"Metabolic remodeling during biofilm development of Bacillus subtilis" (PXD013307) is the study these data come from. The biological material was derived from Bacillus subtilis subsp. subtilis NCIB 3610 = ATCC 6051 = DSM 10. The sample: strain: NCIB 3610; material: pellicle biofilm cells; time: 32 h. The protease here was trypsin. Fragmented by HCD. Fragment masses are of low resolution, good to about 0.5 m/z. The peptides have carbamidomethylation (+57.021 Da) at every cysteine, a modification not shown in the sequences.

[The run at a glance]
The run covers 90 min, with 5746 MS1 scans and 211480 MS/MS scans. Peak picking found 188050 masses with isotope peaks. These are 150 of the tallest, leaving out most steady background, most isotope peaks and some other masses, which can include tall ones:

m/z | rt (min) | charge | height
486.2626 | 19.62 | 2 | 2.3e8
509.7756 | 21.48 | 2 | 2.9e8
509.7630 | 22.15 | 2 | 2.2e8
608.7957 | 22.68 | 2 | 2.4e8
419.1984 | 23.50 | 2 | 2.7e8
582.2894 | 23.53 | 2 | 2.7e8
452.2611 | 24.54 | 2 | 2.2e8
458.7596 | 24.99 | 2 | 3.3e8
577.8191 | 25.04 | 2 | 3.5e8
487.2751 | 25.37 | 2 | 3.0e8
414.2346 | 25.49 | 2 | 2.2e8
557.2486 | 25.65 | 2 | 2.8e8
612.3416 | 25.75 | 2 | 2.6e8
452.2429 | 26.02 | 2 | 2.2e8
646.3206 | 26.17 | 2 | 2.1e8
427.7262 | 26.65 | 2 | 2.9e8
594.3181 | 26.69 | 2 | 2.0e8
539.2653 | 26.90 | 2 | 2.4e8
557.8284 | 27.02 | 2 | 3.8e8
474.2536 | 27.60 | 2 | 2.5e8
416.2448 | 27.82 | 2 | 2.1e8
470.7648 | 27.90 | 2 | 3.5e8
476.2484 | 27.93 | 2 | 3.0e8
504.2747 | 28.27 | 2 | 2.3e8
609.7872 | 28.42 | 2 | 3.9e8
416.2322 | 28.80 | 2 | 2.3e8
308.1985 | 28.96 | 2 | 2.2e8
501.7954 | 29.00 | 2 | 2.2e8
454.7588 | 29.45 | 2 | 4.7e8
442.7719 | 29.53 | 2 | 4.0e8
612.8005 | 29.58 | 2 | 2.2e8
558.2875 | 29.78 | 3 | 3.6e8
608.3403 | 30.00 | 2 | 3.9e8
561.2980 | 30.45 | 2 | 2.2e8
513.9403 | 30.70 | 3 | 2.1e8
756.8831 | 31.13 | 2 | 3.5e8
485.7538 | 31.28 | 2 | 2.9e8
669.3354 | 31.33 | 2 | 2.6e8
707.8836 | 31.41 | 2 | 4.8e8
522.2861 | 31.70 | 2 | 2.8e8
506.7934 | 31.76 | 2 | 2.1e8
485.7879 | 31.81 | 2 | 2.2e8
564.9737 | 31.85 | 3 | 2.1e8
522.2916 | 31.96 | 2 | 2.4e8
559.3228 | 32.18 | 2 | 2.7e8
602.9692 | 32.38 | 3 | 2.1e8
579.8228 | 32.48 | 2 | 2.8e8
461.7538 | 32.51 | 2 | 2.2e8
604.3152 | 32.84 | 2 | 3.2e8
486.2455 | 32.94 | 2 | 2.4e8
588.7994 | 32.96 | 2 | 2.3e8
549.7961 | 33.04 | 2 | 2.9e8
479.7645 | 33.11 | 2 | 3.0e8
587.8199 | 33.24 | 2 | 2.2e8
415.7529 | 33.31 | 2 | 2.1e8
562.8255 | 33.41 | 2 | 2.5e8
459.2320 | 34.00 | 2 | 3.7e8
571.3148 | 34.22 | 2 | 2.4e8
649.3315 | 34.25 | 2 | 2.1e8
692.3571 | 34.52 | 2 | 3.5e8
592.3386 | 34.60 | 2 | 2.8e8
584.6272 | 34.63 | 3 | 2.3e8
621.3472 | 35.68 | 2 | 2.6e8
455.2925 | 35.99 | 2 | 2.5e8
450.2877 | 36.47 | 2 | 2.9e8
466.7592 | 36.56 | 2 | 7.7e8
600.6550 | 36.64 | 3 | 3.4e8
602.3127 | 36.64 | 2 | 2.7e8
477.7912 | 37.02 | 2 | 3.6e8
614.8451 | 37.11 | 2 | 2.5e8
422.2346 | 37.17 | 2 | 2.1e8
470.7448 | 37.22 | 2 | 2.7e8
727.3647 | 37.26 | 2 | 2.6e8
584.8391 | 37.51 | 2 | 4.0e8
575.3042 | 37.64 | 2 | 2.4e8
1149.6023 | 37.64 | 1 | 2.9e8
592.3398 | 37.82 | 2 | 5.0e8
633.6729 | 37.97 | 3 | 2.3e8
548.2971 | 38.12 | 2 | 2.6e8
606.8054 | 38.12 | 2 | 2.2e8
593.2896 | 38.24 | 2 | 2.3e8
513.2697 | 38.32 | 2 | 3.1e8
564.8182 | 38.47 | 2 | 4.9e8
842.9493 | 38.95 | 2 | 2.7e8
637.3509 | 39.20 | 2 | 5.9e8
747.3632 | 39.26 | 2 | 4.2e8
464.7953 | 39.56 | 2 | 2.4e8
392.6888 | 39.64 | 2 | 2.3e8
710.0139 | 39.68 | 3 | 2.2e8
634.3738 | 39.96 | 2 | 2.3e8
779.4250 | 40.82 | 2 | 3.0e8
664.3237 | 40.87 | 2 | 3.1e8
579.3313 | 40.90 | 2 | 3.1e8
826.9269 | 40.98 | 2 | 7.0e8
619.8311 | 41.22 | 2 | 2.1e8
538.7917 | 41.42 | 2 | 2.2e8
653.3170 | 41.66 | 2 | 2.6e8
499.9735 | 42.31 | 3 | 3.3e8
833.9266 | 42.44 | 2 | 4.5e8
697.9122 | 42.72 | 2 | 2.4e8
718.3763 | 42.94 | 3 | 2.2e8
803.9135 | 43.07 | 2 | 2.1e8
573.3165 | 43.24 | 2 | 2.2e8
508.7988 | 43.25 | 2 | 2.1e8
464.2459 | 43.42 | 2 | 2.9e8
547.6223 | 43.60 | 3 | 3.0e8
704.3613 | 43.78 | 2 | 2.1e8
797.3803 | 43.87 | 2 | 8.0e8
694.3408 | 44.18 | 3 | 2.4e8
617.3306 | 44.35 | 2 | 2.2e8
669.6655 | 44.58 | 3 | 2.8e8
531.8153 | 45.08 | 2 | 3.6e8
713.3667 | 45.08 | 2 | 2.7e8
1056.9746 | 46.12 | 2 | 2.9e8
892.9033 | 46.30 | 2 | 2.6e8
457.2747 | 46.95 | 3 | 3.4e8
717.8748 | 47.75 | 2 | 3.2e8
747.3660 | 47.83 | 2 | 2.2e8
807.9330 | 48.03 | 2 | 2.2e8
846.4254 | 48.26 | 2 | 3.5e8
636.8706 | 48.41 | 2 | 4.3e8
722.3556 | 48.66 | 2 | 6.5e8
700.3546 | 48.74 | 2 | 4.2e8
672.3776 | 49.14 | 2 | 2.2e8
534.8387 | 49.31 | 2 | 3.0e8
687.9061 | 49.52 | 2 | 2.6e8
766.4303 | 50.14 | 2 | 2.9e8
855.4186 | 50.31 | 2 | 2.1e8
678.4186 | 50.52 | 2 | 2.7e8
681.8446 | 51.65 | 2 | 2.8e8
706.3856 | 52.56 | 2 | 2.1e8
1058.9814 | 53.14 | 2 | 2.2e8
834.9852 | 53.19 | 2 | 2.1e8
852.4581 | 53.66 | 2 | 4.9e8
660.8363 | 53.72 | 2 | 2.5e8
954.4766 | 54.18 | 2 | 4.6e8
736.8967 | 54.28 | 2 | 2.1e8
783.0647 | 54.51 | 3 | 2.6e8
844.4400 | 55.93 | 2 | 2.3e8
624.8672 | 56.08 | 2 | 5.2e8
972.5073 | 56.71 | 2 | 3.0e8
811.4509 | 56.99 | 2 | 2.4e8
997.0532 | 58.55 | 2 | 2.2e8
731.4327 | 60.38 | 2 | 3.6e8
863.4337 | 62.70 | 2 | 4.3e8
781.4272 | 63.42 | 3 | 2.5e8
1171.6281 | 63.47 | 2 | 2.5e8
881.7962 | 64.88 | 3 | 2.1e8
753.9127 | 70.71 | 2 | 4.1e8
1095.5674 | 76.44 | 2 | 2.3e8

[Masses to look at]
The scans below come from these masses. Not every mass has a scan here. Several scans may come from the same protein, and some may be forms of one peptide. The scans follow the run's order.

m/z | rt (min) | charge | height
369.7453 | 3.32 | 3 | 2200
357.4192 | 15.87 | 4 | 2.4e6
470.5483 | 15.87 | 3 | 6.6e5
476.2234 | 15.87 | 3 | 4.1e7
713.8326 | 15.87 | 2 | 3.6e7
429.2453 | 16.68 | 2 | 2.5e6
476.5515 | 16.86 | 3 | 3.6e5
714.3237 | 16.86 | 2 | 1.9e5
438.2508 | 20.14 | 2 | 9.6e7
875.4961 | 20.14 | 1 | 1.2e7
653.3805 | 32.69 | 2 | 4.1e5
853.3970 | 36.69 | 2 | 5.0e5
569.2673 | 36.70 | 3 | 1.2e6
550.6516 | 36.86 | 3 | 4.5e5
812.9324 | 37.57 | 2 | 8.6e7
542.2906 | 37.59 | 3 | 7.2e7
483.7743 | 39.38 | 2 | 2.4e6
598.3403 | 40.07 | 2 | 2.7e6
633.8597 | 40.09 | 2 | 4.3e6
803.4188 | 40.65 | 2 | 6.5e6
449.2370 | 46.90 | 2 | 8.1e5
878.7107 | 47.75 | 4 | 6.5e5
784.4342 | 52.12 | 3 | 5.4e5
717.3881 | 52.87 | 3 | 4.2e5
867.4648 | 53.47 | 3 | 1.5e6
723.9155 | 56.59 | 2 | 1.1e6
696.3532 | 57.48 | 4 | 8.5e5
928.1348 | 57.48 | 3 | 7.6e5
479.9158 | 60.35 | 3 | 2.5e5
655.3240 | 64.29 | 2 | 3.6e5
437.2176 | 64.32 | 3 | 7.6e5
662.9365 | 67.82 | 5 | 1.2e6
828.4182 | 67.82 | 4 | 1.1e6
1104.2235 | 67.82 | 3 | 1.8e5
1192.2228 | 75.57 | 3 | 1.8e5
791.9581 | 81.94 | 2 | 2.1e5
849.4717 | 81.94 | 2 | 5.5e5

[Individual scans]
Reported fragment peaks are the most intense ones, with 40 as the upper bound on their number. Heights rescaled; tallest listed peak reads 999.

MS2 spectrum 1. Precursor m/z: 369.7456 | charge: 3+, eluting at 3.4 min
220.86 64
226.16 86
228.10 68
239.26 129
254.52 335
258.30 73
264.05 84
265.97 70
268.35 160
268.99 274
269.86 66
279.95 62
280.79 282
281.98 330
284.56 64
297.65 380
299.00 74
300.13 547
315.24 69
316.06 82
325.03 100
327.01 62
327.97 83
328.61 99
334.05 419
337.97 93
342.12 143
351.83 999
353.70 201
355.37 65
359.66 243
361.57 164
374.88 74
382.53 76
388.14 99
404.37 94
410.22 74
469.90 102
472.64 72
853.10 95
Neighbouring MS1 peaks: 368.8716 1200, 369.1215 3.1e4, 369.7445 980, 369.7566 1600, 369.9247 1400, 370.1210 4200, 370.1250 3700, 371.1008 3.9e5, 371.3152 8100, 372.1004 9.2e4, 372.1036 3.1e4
ID: no confident match

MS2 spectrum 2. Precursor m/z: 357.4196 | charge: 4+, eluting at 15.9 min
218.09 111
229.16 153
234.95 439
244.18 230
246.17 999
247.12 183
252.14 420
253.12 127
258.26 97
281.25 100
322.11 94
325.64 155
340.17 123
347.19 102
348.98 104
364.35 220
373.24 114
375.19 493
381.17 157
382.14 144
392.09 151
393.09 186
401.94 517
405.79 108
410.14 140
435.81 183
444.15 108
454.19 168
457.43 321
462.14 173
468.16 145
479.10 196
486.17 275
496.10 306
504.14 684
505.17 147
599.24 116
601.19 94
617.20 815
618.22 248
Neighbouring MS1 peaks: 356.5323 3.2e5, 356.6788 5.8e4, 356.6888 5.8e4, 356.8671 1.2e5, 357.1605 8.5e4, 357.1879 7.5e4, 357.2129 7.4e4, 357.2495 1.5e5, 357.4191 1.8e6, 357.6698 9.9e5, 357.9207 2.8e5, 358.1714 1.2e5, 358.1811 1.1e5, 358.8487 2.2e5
ID: NHEDEGKLEEAR
Chance of being right: 0.99
Peak annotations:
229.16	y2-NH3
246.17	y2
252.14	b2
373.24	y6++
375.19	y3
381.17	b3
401.94	y7++
405.79	b7++
462.14	b8++
468.16	a4
496.10	b4
504.14	y4
505.17	y4 isotope
617.20	y5
618.22	y5 isotope

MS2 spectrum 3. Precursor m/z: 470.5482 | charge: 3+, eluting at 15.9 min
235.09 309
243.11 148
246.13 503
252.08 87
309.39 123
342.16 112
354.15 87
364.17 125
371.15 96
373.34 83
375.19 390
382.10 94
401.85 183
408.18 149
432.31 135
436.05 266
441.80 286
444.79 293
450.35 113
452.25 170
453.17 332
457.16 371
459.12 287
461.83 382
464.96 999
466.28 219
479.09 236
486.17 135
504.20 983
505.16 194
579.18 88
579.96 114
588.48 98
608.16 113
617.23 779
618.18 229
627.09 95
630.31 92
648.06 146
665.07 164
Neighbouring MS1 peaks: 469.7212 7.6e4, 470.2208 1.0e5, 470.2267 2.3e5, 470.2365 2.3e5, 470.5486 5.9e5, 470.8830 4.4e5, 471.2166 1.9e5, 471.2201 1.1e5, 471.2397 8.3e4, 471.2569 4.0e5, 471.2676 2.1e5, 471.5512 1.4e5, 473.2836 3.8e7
Relative to scan 2, this peptide measures about 17.03 Da lighter. The peaks in common include scan 2's y2, y3, y4, y5, y6++ and y7++. Moved by the same mass: scan 2's b2 to 235.09, b4 to 479.09.
ID: N(-nh3)HEDEGKLEEAR
Chance of being right: 0.65
Peak annotations:
235.09	b2
246.13	y2
364.17	b3 or y6-H2O++
373.34	y6++
375.19	y3
401.85	y7++
444.79	b8-H2O++
466.28	y8++
479.09	b4
486.17	y4-H2O
504.20	y4
505.16	y4 isotope
588.48	y10++
608.16	b5
617.23	y5

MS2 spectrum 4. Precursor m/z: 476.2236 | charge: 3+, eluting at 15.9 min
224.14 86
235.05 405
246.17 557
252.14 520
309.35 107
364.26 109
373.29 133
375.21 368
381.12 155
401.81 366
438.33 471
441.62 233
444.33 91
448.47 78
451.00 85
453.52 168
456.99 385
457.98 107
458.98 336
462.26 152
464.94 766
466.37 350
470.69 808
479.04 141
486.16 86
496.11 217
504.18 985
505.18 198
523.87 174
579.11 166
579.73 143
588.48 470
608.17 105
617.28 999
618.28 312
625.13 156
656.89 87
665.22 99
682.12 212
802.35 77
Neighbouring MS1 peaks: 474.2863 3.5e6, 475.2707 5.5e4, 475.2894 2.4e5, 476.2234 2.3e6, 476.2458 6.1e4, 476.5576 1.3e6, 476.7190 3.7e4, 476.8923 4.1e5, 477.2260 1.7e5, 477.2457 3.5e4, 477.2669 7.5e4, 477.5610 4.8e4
Same neutral mass as scan 2, in a different charge state and at about the same time. The peaks in common include that scan's b4, b8++, y2, y3, y4, y5, y6++ and y7++.
ID: NHEDEGKLEEAR
Chance of being right: 0.99
Peak annotations:
224.14	a2
235.05	b2-NH3
246.17	y2
252.14	b2
309.35	y5++
373.29	y6++
375.21	y3
381.12	b3
401.81	y7++
438.33	y11+++
462.26	b8++
466.37	y8++
479.04	b4-NH3
486.16	y4-H2O
496.11	b4
504.18	y4
505.18	y4 isotope
523.87	y9++
588.48	y10++
608.17	b5-NH3
617.28	y5
618.28	y5 isotope
625.13	b5
656.89	y11++
665.22	b6-NH3
682.12	b6
802.35	y7

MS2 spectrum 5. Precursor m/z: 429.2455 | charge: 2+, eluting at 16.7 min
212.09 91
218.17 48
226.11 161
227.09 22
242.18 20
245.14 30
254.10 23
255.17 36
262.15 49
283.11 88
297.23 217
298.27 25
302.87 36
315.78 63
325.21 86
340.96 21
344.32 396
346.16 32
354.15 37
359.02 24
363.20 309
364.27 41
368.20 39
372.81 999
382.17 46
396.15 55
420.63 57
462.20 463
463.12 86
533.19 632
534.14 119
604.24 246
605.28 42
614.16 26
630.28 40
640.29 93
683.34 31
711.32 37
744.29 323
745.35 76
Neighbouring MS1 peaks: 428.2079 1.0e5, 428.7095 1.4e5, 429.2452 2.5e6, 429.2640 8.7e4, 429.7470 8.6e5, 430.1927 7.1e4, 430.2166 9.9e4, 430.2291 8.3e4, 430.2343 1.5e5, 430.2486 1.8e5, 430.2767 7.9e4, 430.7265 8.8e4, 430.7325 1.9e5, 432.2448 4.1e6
ID: LGT(-h2o)AAVTSR
Chance of being right: 0.90
Peak annotations:
226.11	a3
245.14	y2-NH3
254.10	b3
262.15	y2
325.21	b4
344.32	y7++
346.16	y3-NH3
363.20	y3
364.27	y3 isotope
368.20	a5
372.81	y8++
396.15	b5
462.20	y4
463.12	y4 isotope
533.19	y5
534.14	y5 isotope
604.24	y6
605.28	y6 isotope
683.34	b8
744.29	y8
745.35	y8 isotope

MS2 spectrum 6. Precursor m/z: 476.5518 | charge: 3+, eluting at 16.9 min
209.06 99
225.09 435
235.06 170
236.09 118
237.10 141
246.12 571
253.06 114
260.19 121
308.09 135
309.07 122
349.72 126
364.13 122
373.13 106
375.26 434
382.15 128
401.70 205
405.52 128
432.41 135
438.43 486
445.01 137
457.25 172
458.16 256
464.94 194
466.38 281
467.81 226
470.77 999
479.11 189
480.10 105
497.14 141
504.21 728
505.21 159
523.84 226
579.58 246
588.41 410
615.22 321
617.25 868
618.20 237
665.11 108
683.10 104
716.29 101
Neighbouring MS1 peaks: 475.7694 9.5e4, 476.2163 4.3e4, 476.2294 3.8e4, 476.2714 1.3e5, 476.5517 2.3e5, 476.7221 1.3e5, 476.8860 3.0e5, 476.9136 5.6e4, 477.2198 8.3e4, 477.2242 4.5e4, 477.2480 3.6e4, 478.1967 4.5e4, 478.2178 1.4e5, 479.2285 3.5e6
Relative to scan 2, this peptide measures about 0.98 Da heavier. The peaks in common include scan 2's y2, y3, y4, y5, y6++ and y7++.
ID: N(deam)HEDEGKLEEAR
Chance of being right: 0.98
Peak annotations:
225.09	a2
235.06	b2-H2O
246.12	y2
253.06	b2
364.13	b3-H2O
373.13	y6++
375.26	y3
382.15	b3
401.70	y7++
438.43	y11+++
466.38	y8++
470.77	p-H2O+++
479.11	b4-H2O
497.14	b4
504.21	y4
505.21	y4 isotope
523.84	y9++
588.41	y10++
617.25	y5
618.20	y5 isotope

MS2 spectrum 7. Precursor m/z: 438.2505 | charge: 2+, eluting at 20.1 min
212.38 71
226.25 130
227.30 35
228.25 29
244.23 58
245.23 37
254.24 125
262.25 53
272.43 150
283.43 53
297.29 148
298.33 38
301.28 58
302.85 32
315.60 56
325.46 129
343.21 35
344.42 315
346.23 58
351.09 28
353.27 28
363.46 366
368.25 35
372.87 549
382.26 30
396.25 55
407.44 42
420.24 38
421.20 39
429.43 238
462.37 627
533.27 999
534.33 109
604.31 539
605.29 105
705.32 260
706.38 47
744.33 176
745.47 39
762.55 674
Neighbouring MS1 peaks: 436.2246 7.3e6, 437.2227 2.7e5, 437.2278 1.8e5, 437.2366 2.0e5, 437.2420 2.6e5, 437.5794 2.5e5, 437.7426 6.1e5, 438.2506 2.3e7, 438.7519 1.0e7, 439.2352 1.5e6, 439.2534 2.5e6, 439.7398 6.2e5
Against scan 5, the neutral mass is about 18.01 Da heavier. The peaks in common include scan 5's y2, y3, y4, y5 and y6. Moved by the same mass, divided by the ion's charge: that scan's b3 to 272.43, b4 to 343.21, y7++ to 353.27, y8 to 762.55.
ID: LGTAAVTSR
Chance of being right: 0.99
Peak annotations:
254.24	b3-H2O
262.25	y2
272.43	b3
302.85	y6++
325.46	b4-H2O
343.21	b4
346.23	y3-NH3
353.27	y7++
363.46	y3
396.25	b5-H2O
429.43	p-H2O++
462.37	y4
533.27	y5
534.33	y5 isotope
604.31	y6
605.29	y6 isotope
705.32	y7
706.38	y7 isotope
762.55	y8

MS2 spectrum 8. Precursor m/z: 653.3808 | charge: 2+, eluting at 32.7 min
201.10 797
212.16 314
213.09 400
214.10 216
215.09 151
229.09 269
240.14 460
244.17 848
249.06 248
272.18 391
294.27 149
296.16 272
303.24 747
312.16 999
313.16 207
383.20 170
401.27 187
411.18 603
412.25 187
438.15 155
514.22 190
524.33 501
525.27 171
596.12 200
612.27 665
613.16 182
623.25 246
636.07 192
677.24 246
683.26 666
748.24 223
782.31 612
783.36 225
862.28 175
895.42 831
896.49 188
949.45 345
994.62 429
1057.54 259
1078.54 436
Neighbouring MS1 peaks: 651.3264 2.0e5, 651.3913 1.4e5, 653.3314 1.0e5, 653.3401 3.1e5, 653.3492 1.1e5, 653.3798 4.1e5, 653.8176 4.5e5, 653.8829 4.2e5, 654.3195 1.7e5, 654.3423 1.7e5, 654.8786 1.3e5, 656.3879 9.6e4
ID: DPVVLVAPPDKR
Chance of being right: 0.99
Peak annotations:
213.09	b2
294.27	b3-H2O
303.24	y2
312.16	b3
383.20	a4
401.27	y3-NH3
411.18	b4
412.25	b4 isotope
524.33	b5
525.27	b5 isotope
596.12	y11++
612.27	y5
613.16	y5 isotope
623.25	b6
683.26	y6
782.31	y7
783.36	y7 isotope
895.42	y8
896.49	y8 isotope
994.62	y9

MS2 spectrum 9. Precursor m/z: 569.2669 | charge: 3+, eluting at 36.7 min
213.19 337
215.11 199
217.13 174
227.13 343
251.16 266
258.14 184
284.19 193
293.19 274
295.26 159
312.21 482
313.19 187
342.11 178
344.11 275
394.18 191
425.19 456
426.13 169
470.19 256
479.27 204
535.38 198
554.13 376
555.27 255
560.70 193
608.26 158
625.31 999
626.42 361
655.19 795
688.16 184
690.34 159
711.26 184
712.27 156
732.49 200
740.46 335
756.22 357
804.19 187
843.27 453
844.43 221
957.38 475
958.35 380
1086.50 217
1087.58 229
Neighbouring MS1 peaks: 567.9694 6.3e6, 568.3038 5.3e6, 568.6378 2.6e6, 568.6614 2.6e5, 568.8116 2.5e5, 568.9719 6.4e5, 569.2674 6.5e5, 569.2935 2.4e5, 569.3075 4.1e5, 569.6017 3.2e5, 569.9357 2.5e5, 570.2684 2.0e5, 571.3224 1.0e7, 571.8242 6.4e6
ID: LLDDYENSMAELHR
Chance of being right: 0.99
Peak annotations:
213.19	y3++
227.13	b2
312.21	y2
342.11	b3
425.19	y3
426.13	y3 isotope
470.19	y8-H2O++
479.27	y8++
554.13	y4
608.26	y5-NH3
625.31	y5
626.42	y5 isotope
740.46	y12++
756.22	y6
843.27	y7
844.43	y7 isotope
957.38	y8
1086.50	y9

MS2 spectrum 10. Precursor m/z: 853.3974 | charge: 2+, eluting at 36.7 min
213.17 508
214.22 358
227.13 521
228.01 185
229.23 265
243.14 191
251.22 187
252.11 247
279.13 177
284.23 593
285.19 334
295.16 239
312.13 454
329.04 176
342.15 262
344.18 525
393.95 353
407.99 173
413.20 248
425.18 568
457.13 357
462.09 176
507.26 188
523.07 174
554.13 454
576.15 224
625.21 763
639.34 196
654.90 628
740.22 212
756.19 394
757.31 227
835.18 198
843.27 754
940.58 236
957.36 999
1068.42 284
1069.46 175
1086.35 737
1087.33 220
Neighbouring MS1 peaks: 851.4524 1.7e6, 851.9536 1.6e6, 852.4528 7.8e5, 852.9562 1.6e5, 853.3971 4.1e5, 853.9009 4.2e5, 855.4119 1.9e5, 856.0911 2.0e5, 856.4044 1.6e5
The same neutral mass as scan 9, in a different charge state and at about the same time. The peaks in common include that scan's y3, y4, y5, y6, y7, y8, y9 and y12++.
ID: LLDDYENSMAELHR
Chance of being right: 0.99
Peak annotations:
227.13	b2
295.16	y2-NH3
312.13	y2
342.15	b3
413.20	y7-H2O++
425.18	y3
457.13	b4
554.13	y4
625.21	y5
740.22	y12++
756.19	y6
757.31	y6 isotope
843.27	y7
957.36	y8
1068.42	y9-H2O
1069.46	y9-H2O isotope
1086.35	y9
1087.33	y9 isotope

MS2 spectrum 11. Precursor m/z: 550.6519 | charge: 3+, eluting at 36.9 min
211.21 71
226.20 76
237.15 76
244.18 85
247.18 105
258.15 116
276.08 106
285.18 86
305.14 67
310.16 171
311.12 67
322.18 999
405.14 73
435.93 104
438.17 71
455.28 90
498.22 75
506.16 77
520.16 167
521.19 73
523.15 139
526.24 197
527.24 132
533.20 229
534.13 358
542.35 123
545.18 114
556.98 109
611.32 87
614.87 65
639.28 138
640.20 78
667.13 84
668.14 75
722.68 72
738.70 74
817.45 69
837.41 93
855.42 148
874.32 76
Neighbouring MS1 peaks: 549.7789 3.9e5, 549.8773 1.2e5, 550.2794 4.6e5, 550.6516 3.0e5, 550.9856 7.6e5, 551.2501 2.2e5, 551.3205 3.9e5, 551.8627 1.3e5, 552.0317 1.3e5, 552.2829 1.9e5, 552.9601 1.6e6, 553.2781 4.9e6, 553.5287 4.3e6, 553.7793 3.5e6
ID: QRVAALTDKFPLYK
Chance of being right: 0.99
Peak annotations:
285.18	b2
310.16	y2
405.14	y3-H2O
438.17	b4-NH3
455.28	b4
506.16	y8++
520.16	y4
521.19	y4 isotope
526.24	b5
556.98	b10-H2O++
611.32	a6
639.28	b6
667.13	y5
837.41	b8-H2O
855.42	b8

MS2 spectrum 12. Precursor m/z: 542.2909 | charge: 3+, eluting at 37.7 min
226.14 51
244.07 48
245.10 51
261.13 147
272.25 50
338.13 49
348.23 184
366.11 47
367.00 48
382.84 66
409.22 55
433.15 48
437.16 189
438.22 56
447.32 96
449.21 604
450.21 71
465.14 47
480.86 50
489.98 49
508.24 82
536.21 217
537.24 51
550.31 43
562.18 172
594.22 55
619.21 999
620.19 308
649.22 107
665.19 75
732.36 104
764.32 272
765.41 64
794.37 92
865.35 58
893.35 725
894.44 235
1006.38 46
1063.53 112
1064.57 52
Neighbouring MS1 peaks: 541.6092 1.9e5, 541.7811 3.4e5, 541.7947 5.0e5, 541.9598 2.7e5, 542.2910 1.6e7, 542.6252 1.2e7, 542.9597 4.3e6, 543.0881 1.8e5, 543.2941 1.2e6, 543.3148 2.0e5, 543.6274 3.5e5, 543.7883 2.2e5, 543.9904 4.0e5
ID: VAEHVLDEIGITSNK
Chance of being right: 0.99
Peak annotations:
244.07	y2-NH3
261.13	y2
348.23	y3
382.84	b7++
409.22	a4
437.16	b4
447.32	b8++
449.21	y4
450.21	y4 isotope
508.24	a5
536.21	b5
537.24	b5 isotope
562.18	y5
619.21	y6
620.19	y6 isotope
649.22	b6
732.36	y7
764.32	b7
765.41	b7 isotope
893.35	b8
894.44	b8 isotope
1006.38	b9
1063.53	b10
1064.57	b10 isotope

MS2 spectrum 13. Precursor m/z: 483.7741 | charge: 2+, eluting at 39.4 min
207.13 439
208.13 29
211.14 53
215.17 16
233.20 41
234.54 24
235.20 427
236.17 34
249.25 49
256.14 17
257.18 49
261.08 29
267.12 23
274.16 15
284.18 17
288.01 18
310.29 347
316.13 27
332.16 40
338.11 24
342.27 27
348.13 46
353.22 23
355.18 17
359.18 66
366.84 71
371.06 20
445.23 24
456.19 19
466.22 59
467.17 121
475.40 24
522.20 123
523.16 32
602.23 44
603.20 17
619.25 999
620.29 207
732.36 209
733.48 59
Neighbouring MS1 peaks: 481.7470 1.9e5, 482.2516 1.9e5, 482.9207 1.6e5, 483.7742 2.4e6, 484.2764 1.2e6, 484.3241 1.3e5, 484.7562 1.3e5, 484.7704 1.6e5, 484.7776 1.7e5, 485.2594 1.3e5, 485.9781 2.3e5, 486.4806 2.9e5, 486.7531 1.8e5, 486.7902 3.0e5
ID: AYLPYALR
Chance of being right: 0.99
Peak annotations:
207.13	a2
235.20	b2
310.29	y5++
348.13	b3
359.18	y3
366.84	y6++
445.23	b4
522.20	y4
523.16	y4 isotope
602.23	y5-NH3
603.20	y5-NH3 isotope
619.25	y5
620.29	y5 isotope
732.36	y6
733.48	y6 isotope

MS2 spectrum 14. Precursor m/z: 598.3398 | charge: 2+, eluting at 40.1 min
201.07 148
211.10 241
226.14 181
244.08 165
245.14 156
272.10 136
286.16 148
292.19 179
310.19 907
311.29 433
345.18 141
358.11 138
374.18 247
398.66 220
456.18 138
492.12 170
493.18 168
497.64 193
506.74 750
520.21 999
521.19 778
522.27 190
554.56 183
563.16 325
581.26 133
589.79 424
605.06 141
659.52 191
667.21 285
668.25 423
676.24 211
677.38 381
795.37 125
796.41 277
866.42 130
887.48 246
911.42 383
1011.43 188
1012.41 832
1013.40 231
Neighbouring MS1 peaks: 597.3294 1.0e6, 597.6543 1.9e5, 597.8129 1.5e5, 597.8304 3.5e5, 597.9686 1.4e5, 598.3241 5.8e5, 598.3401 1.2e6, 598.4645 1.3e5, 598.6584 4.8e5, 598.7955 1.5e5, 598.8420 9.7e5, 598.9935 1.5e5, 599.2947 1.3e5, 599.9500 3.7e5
Compared with scan 11, the neutral mass is about 454.27 Da lighter. Recurring here: that scan's y2, y4 and y5.
ID: ALTDKFPLYK
Chance of being right: 0.99
Peak annotations:
286.16	b3
310.19	y2
398.66	y6++
456.18	y7++
506.74	y8++
520.21	y4
563.16	y9++
667.21	y5
676.24	b6
795.37	y6
1011.43	y8

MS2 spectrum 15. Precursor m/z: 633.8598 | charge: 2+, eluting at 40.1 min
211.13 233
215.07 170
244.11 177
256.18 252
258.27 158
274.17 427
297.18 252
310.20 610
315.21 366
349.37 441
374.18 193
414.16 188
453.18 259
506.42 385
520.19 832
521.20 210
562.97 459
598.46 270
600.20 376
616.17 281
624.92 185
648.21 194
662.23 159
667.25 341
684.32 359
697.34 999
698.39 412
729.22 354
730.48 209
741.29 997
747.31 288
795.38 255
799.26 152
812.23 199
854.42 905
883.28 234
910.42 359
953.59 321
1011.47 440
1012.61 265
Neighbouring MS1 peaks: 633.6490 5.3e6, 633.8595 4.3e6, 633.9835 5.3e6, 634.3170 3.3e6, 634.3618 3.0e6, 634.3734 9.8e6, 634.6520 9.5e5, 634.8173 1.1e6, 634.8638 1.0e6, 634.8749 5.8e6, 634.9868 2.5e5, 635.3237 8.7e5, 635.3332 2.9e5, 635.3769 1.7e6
Compared with scan 14, the neutral mass is about 71.04 Da heavier. The two peak together, so the shorter may have broken off the longer in the ion source. The peaks in common include that scan's y2, y4, y5, y6, y8, y8++ and y9++. Shifted by that mass: scan 14's b6 to 747.31 (b7 here).
ID: AALTDKFPLYK
Chance of being right: 0.99
Peak annotations:
256.18	b3
310.20	y2
374.18	b7++
506.42	y8++
520.19	y4
521.20	y4 isotope
562.97	y9++
598.46	y10++
600.20	b6
624.92	p-H2O++
667.25	y5
747.31	b7
795.38	y6
910.42	y7
1011.47	y8
1012.61	y8 isotope

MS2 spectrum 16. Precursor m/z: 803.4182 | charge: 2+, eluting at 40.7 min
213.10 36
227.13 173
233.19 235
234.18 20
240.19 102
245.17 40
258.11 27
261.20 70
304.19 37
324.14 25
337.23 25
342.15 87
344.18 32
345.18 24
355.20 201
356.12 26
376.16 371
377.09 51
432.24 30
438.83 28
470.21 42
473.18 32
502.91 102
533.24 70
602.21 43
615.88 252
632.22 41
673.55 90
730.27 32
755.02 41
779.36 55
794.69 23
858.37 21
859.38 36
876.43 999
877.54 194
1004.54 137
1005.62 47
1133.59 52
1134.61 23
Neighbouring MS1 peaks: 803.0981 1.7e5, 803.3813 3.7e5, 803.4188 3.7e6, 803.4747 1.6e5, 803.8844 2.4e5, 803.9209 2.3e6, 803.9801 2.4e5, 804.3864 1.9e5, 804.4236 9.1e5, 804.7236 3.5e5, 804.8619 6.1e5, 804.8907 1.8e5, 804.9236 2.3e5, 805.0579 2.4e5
ID: PYDPEKPFVTSGIR
Chance of being right: 0.99
Peak annotations:
233.19	a2
261.20	b2
345.18	y3
376.16	b3
377.09	b3 isotope
432.24	y4
438.83	y8++
473.18	b4
502.91	y9++
533.24	y5
602.21	b5
615.88	y11++
632.22	y6
673.55	y12++
730.27	b6
755.02	y13++
779.36	y7
858.37	y8-H2O
859.38	y8-NH3
876.43	y8
877.54	y8 isotope
1004.54	y9
1005.62	y9 isotope
1133.59	y10
1134.61	y10 isotope

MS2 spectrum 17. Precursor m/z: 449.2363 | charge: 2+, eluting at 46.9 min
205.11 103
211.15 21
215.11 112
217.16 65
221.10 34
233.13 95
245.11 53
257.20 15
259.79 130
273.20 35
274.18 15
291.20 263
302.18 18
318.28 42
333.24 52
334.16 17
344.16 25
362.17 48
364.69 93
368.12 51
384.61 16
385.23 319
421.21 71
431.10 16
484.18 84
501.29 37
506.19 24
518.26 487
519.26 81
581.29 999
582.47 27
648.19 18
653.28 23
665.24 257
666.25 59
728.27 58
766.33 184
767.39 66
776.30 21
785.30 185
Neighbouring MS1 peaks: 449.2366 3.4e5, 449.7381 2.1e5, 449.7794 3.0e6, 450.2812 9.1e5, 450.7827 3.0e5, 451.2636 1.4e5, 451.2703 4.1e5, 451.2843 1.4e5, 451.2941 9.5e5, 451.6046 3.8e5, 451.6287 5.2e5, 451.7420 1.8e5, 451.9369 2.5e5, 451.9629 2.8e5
ID: MTFPFVR
Chance of being right: 0.95
Peak annotations:
205.11	a2
215.11	b2-H2O
233.13	b2
259.79	y4++
274.18	y2
333.24	y5++
362.17	b3-H2O
421.21	y3
501.29	y4-NH3
518.26	y4
519.26	y4 isotope
665.24	y5
666.25	y5 isotope
766.33	y6
767.39	y6 isotope

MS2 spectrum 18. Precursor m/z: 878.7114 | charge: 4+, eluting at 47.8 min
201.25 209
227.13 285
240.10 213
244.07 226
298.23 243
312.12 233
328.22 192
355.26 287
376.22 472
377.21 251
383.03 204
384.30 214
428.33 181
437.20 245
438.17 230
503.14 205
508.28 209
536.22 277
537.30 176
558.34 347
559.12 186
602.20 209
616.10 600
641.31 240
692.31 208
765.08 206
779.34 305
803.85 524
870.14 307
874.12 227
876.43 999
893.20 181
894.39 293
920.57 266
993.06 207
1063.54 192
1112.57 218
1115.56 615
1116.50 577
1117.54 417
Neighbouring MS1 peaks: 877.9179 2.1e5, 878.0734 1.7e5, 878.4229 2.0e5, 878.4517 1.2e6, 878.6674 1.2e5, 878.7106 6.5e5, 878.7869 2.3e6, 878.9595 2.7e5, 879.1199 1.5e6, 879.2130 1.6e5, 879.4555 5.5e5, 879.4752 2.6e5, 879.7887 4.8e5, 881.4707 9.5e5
ID: VAEHVLDEIGITSNKN(deam)AIPYDPEKPFVTSGIR via the M+1 peak
Chance of being right: 0.45
Close rivals: VAEHVLDEIGITSN(deam)KNAIPYDPEKPFVTSGIR via the M+1 peak (confidence 0.40)
Peak annotations (best match):
328.22	y3-NH3
383.03	b7++
437.20	b4
508.28	a5
536.22	b5
616.10	y11++
779.34	y7
803.85	b15++ or y14++
874.12	p-H2O++++
876.43	y8
893.20	b8
1063.54	b10
1115.56	y10-H2O

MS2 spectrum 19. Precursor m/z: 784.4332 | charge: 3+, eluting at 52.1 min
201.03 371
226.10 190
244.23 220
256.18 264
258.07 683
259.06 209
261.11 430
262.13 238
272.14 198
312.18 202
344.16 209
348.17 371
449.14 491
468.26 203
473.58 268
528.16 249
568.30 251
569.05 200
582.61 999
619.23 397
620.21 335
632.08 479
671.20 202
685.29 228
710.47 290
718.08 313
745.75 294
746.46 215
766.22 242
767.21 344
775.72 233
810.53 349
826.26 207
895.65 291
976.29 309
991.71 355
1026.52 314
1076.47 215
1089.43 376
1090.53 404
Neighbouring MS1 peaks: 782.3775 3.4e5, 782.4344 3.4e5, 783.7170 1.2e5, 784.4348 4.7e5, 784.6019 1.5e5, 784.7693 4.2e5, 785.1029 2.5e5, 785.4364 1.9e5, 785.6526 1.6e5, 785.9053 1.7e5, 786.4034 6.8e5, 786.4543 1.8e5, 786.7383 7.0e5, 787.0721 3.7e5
ID: SLGLTGK(but)VAEHVLDEIGITSNK
Chance of being right: 0.40
Peak annotations:
201.03	b2
258.07	b3
261.11	y2
348.17	y3
449.14	y4
582.61	b11++
619.23	y6
632.08	b12++
745.75	b14++
810.53	b15++
895.65	b17++
976.29	y9
1026.52	b10
1076.47	y20++
1089.43	y10

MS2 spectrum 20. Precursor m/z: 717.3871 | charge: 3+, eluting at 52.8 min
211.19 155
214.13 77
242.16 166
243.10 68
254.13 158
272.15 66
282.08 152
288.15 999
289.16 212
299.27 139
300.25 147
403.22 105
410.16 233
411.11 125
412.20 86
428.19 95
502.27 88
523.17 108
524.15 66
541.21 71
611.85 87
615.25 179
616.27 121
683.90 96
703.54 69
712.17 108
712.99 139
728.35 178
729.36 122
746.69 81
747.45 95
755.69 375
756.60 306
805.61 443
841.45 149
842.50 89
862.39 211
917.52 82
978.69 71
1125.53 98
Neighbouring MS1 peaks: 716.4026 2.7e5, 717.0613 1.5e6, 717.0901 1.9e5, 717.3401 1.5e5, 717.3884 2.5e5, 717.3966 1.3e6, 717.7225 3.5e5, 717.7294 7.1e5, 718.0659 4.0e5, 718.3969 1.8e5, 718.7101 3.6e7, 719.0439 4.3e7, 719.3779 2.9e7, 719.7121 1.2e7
ID: EGIQLVSGGTDN(deam)HLILVDLR
Chance of being right: 0.85
Peak annotations:
272.15	a3
282.08	b3-H2O
288.15	y2
300.25	b3
403.22	y3
410.16	b4-H2O
428.19	b4
502.27	y4
523.17	b5-H2O
541.21	b5
615.25	y5
683.90	y12++
712.17	b14++ or y13++
728.35	y6
755.69	y14++
805.61	y15++
841.45	y7 or b9
862.39	y16++
978.69	y8

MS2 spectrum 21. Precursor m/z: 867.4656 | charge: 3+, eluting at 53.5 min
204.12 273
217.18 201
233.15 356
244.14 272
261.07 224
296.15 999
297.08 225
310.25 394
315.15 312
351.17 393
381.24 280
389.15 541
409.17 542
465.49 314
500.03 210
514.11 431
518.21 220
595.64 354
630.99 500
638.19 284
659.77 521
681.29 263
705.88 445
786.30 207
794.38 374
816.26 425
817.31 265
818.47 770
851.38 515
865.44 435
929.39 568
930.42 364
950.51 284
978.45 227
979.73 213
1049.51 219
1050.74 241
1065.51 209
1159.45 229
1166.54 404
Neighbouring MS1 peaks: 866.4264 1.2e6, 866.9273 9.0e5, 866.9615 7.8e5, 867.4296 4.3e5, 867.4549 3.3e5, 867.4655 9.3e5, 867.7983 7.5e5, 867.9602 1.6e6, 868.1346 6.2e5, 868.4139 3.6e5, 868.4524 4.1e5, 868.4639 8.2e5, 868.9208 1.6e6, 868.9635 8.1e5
ID: IPYQSVQLPYAGAYAIALYENKK
Chance of being right: 0.90
Peak annotations:
389.15	y3
518.21	y4
595.64	y16+++
630.99	b11++
659.77	b12++
681.29	y5
794.38	y6
816.26	b7
817.31	b7 isotope
865.44	y7
929.39	b8
930.42	b8 isotope
978.45	y8
1049.51	y9

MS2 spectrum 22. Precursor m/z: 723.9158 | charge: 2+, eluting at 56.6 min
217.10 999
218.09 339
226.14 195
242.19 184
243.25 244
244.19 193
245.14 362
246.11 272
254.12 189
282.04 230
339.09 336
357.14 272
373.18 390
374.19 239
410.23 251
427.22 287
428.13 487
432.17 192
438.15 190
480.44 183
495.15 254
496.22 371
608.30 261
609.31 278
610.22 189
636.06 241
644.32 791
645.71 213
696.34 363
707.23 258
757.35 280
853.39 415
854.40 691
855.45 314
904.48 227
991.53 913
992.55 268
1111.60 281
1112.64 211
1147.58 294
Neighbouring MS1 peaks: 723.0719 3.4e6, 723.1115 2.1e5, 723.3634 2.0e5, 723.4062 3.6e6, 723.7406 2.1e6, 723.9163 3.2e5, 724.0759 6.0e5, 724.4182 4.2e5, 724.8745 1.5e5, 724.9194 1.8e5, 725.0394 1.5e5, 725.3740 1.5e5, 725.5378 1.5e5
ID: EGLGVSFLPLSTVK
Chance of being right: 0.99
Peak annotations:
246.11	y2
282.04	b3-H2O
339.09	b4-H2O
357.14	b4
438.15	b5-H2O
496.22	y9++
644.32	y6
757.35	y7
904.48	y8
991.53	y9
992.55	y9 isotope
1147.58	y11

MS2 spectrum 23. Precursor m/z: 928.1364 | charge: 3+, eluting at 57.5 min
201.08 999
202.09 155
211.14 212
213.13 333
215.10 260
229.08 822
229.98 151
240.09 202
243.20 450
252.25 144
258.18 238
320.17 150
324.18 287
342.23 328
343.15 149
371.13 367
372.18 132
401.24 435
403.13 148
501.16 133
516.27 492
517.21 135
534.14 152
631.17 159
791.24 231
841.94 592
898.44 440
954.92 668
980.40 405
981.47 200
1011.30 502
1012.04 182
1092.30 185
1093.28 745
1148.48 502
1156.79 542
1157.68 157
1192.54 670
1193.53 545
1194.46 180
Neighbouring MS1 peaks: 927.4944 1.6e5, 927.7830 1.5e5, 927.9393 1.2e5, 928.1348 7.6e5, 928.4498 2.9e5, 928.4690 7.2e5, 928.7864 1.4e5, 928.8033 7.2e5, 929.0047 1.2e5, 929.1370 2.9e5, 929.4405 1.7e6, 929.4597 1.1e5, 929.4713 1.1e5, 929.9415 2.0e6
ID: EVLEQYLLLTHNHPDYWDDLLR
Chance of being right: 0.99
Peak annotations:
201.08	a2
211.14	b2-H2O
229.08	b2
324.18	b3-H2O
342.23	b3
401.24	y3
516.27	y4
517.21	y4 isotope
631.17	y5
791.24	y12++
954.92	y15++
980.40	y7
981.47	y7 isotope
1011.30	y16++
1092.30	y17++
1156.79	y18++
1192.54	y9
1193.53	y9 isotope

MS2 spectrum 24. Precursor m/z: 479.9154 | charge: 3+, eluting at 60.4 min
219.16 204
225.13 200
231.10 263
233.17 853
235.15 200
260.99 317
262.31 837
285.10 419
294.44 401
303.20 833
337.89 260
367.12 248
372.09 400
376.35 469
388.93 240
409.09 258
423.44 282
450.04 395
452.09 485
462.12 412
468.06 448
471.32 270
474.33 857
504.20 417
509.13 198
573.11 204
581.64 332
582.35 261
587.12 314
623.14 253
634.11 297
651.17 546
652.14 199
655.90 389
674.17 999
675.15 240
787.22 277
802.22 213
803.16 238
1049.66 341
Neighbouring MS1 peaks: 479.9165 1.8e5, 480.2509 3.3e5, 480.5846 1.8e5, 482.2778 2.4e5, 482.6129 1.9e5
ID: KFLDFLSHFHF
Chance of being right: 0.99
Peak annotations:
285.10	y2-H2O
303.20	y2
337.89	y5++
372.09	b3-NH3
450.04	y3
468.06	y7++
504.20	b4
581.64	y9++
587.12	y4
651.17	b5
652.14	b5 isotope
674.17	y5
675.15	y5 isotope
787.22	y6

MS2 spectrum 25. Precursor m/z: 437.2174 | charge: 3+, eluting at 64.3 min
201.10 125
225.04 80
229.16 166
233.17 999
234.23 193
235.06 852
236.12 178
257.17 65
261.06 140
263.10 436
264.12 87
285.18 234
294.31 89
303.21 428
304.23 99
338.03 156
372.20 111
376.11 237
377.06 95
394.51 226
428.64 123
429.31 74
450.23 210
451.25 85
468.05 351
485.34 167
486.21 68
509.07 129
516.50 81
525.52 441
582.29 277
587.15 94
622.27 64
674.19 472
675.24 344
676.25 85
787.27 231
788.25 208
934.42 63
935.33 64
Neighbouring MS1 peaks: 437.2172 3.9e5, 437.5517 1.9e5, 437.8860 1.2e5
Relative to scan 24, this peptide measures about 128.09 Da lighter. Recurring here: scan 24's y2, y3, y4, y5, y5++, y6 and y7++. Shifted by that mass: scan 24's b4 to 376.11 (b3 here).
ID: FLDFLSHFHF
Chance of being right: 0.99
Peak annotations:
233.17	a2
257.17	y6-H2O+++
261.06	b2
263.10	y6+++
294.31	y4++
303.21	y2
338.03	y5++
376.11	b3
394.51	y6++
450.23	y3
451.25	y3 isotope
468.05	y7++
525.52	y8++
582.29	y9++
587.15	y4
674.19	y5
787.27	y6
934.42	y7

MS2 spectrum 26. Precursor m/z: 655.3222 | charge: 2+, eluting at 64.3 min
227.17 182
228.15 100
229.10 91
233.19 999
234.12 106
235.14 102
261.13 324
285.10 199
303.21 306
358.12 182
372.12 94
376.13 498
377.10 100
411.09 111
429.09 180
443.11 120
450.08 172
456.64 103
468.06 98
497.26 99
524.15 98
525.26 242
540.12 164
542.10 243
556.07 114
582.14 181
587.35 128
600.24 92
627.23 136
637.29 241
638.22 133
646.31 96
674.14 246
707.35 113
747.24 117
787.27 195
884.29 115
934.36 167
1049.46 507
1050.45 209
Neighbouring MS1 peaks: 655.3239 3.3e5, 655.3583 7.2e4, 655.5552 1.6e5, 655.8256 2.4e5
The same neutral mass as scan 25, in a different charge state and at about the same time. Recurring here: that scan's b3, y2, y3, y4, y5, y6, y7 and y8++.
ID: FLDFLSHFHF
Chance of being right: 0.99
Peak annotations:
233.19	a2
261.13	b2
285.10	y2-H2O
303.21	y2
358.12	b3-H2O
376.13	b3
377.10	b3 isotope
450.08	y3
525.26	y8++
587.35	y4
646.31	p-H2O++
674.14	y5
787.27	y6
934.36	y7
1049.46	y8
1050.45	y8 isotope

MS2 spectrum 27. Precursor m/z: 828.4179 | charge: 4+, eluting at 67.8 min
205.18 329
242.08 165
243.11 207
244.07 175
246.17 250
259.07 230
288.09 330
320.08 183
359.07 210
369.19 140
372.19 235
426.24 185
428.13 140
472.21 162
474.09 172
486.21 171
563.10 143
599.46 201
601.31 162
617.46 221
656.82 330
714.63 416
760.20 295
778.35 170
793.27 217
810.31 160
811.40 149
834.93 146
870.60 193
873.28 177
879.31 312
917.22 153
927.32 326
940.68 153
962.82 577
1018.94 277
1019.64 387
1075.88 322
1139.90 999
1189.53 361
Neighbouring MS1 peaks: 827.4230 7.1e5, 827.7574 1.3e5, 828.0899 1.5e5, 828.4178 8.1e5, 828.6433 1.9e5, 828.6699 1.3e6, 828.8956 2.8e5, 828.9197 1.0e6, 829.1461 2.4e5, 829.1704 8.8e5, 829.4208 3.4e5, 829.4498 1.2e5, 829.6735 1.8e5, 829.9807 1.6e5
Compared with scan 4, the neutral mass is about 1883.99 Da heavier. Shared peaks include scan 4's y2, y5 and y11++.
ID: GFDGDALEEVGAIIALALKN(deam)HEDEGKLEEAR
Chance of being right: 0.95
Peak annotations:
205.18	b2
246.17	y2
320.08	b3
359.07	b4-H2O
474.09	b5-H2O
486.21	y4-H2O
563.10	b6
599.46	y5-H2O
617.46	y5
656.82	y11++
714.63	y12++
760.20	y21+++
793.27	y22+++
834.93	y14++
870.60	y15++
879.31	y24+++
927.32	y16++
940.68	y26+++
962.82	y17++
1018.94	y18++
1075.88	y19++
1139.90	y21++
1189.53	y22++

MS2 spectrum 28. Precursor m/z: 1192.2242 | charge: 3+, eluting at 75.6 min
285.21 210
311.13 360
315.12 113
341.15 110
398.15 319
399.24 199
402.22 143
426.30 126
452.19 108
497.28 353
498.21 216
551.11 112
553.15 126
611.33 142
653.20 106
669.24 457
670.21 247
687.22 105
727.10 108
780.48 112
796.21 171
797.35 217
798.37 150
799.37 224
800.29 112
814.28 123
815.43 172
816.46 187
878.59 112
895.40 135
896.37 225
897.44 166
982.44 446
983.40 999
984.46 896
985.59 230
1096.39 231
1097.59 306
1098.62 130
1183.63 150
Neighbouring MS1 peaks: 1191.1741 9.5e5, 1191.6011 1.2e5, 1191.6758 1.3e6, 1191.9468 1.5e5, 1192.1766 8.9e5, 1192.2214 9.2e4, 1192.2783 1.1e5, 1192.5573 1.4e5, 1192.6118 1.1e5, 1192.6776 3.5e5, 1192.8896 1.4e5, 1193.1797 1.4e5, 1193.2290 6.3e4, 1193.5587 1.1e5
ID: no peptide assigned

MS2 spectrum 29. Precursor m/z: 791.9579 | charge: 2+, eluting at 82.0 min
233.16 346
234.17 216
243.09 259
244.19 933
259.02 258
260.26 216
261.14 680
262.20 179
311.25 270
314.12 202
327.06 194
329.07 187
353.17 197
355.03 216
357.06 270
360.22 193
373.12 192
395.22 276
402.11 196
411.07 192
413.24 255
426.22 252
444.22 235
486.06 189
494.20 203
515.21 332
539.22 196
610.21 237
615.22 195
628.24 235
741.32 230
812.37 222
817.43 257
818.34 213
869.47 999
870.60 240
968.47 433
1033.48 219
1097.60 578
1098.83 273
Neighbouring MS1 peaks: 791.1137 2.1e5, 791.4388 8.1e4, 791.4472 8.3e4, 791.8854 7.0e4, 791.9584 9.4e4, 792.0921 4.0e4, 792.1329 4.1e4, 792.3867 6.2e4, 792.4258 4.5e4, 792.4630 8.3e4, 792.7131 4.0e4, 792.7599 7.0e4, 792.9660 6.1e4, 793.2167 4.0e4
ID: GDALEEVGAIIALALK
Chance of being right: 0.99
Peak annotations:
243.09	y2-NH3
244.19	b3
314.12	y3-NH3
329.07	a4
357.06	b4
426.22	y4-H2O
444.22	y4
486.06	b5
515.21	y5
610.21	y6-H2O
615.22	b6
628.24	y6
741.32	y7
812.37	y8
869.47	y9
870.60	y9 isotope
968.47	y10
1097.60	y11

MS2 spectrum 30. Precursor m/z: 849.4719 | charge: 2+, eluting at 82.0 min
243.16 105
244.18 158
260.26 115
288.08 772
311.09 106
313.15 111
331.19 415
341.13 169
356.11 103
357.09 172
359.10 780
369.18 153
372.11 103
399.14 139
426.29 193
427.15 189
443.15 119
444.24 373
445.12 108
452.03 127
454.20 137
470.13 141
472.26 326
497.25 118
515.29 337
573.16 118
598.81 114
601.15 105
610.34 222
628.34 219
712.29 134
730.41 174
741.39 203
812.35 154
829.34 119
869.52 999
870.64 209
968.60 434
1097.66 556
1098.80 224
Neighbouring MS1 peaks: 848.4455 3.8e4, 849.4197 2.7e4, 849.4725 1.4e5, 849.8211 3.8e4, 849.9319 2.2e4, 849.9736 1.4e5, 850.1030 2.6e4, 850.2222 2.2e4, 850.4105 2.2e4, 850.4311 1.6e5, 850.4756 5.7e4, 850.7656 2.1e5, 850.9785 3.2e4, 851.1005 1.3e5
Relative to scan 29, this peptide measures about 115.03 Da heavier. The two peak together, so the shorter may have broken off the longer in the ion source. Shared peaks include scan 29's y4, y5, y6, y7, y9, y10 and y11. Shifted by that mass: scan 29's b3 to 359.10 (b4 here), b4 to 472.26 (b5 here), b5 to 601.15 (b6 here).
ID: DGDALEEVGAIIALALK
Chance of being right: 0.99
Peak annotations:
243.16	y2-NH3
260.26	y2
288.08	b3
313.15	y3-H2O
331.19	y3
341.13	b4-H2O
359.10	b4
426.29	y4-H2O
444.24	y4
445.12	y4 isotope
454.20	b5-H2O
472.26	b5
497.25	y5-H2O
515.29	y5
573.16	a6
601.15	b6
610.34	y6-H2O
628.34	y6
712.29	b7-H2O
741.39	y7
829.34	b8
869.52	y9
870.64	y9 isotope
968.60	y10
1097.66	y11
1098.80	y11 isotope

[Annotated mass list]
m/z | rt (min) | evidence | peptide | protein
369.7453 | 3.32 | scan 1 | unassigned | -
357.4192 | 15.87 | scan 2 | NHEDEGKLEEAR | glyA
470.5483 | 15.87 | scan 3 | N(-nh3)HEDEGKLEEAR (uncertain) | glyA, if the peptide is right
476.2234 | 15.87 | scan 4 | NHEDEGKLEEAR | glyA
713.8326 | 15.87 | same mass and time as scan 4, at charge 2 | NHEDEGKLEEAR | glyA
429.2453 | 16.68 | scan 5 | LGT(-h2o)AAVTSR | glyA
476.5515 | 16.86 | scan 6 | N(deam)HEDEGKLEEAR | glyA
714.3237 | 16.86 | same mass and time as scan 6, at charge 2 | N(deam)HEDEGKLEEAR | glyA
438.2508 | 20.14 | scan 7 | LGTAAVTSR | glyA
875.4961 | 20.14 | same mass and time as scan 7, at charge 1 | LGTAAVTSR | glyA
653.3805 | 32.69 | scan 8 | DPVVLVAPPDKR | citR
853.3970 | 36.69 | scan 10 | LLDDYENSMAELHR | citR
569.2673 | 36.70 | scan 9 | LLDDYENSMAELHR | citR
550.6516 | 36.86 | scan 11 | QRVAALTDKFPLYK | glyA
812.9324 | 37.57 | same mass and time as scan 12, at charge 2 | VAEHVLDEIGITSNK | glyA
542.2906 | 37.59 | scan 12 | VAEHVLDEIGITSNK | glyA
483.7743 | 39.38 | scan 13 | AYLPYALR | citR
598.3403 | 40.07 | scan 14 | ALTDKFPLYK | glyA
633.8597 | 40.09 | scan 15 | AALTDKFPLYK | glyA
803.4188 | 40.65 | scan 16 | PYDPEKPFVTSGIR | glyA
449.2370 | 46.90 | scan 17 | MTFPFVR | citR
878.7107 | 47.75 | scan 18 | VAEHVLDEIGITSNKN(deam)AIPYDPEKPFVTSGIR via the M+1 peak (uncertain) | glyA
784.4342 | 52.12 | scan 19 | SLGLTGK(but)VAEHVLDEIGITSNK (only a guess) | glyA, if the peptide is right
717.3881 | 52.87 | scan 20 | EGIQLVSGGTDN(deam)HLILVDLR | glyA
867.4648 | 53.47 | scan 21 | IPYQSVQLPYAGAYAIALYENKK | citR
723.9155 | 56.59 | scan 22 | EGLGVSFLPLSTVK | citR
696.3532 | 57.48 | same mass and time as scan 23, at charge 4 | EVLEQYLLLTHNHPDYWDDLLR | citR
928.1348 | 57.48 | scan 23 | EVLEQYLLLTHNHPDYWDDLLR | citR
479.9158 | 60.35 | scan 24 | KFLDFLSHFHF | citR
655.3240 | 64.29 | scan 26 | FLDFLSHFHF | citR
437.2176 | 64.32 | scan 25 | FLDFLSHFHF | citR
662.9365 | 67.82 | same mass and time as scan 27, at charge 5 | GFDGDALEEVGAIIALALKN(deam)HEDEGKLEEAR | glyA
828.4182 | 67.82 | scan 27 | GFDGDALEEVGAIIALALKN(deam)HEDEGKLEEAR | glyA
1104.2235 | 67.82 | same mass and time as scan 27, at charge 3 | GFDGDALEEVGAIIALALKN(deam)HEDEGKLEEAR | glyA
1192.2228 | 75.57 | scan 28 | unassigned | -
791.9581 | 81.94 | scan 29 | GDALEEVGAIIALALK | glyA
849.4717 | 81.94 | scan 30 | DGDALEEVGAIIALALK | glyA

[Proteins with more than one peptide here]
- Scans 2, 4, 5, 6, 7, 11, 12, 14, 15, 16, 18, 20, 27, 29 and 30: 12 peptides of Serine hydroxymethyltransferase (glyA, P39148). These scans cover residues 299-318 and 326-411 of its 415 residues. Scans 3 and 19 may belong here too.
- Scans 8, 9, 10, 13, 17, 21, 22, 23, 24, 25 and 26: 9 peptides of HTH-type transcriptional regulator CitR (citR, P39127). These scans cover residues 63-84, 163-174, 185-206, 210-216, 232-245, 256-278 and 281-291 of its 291 residues.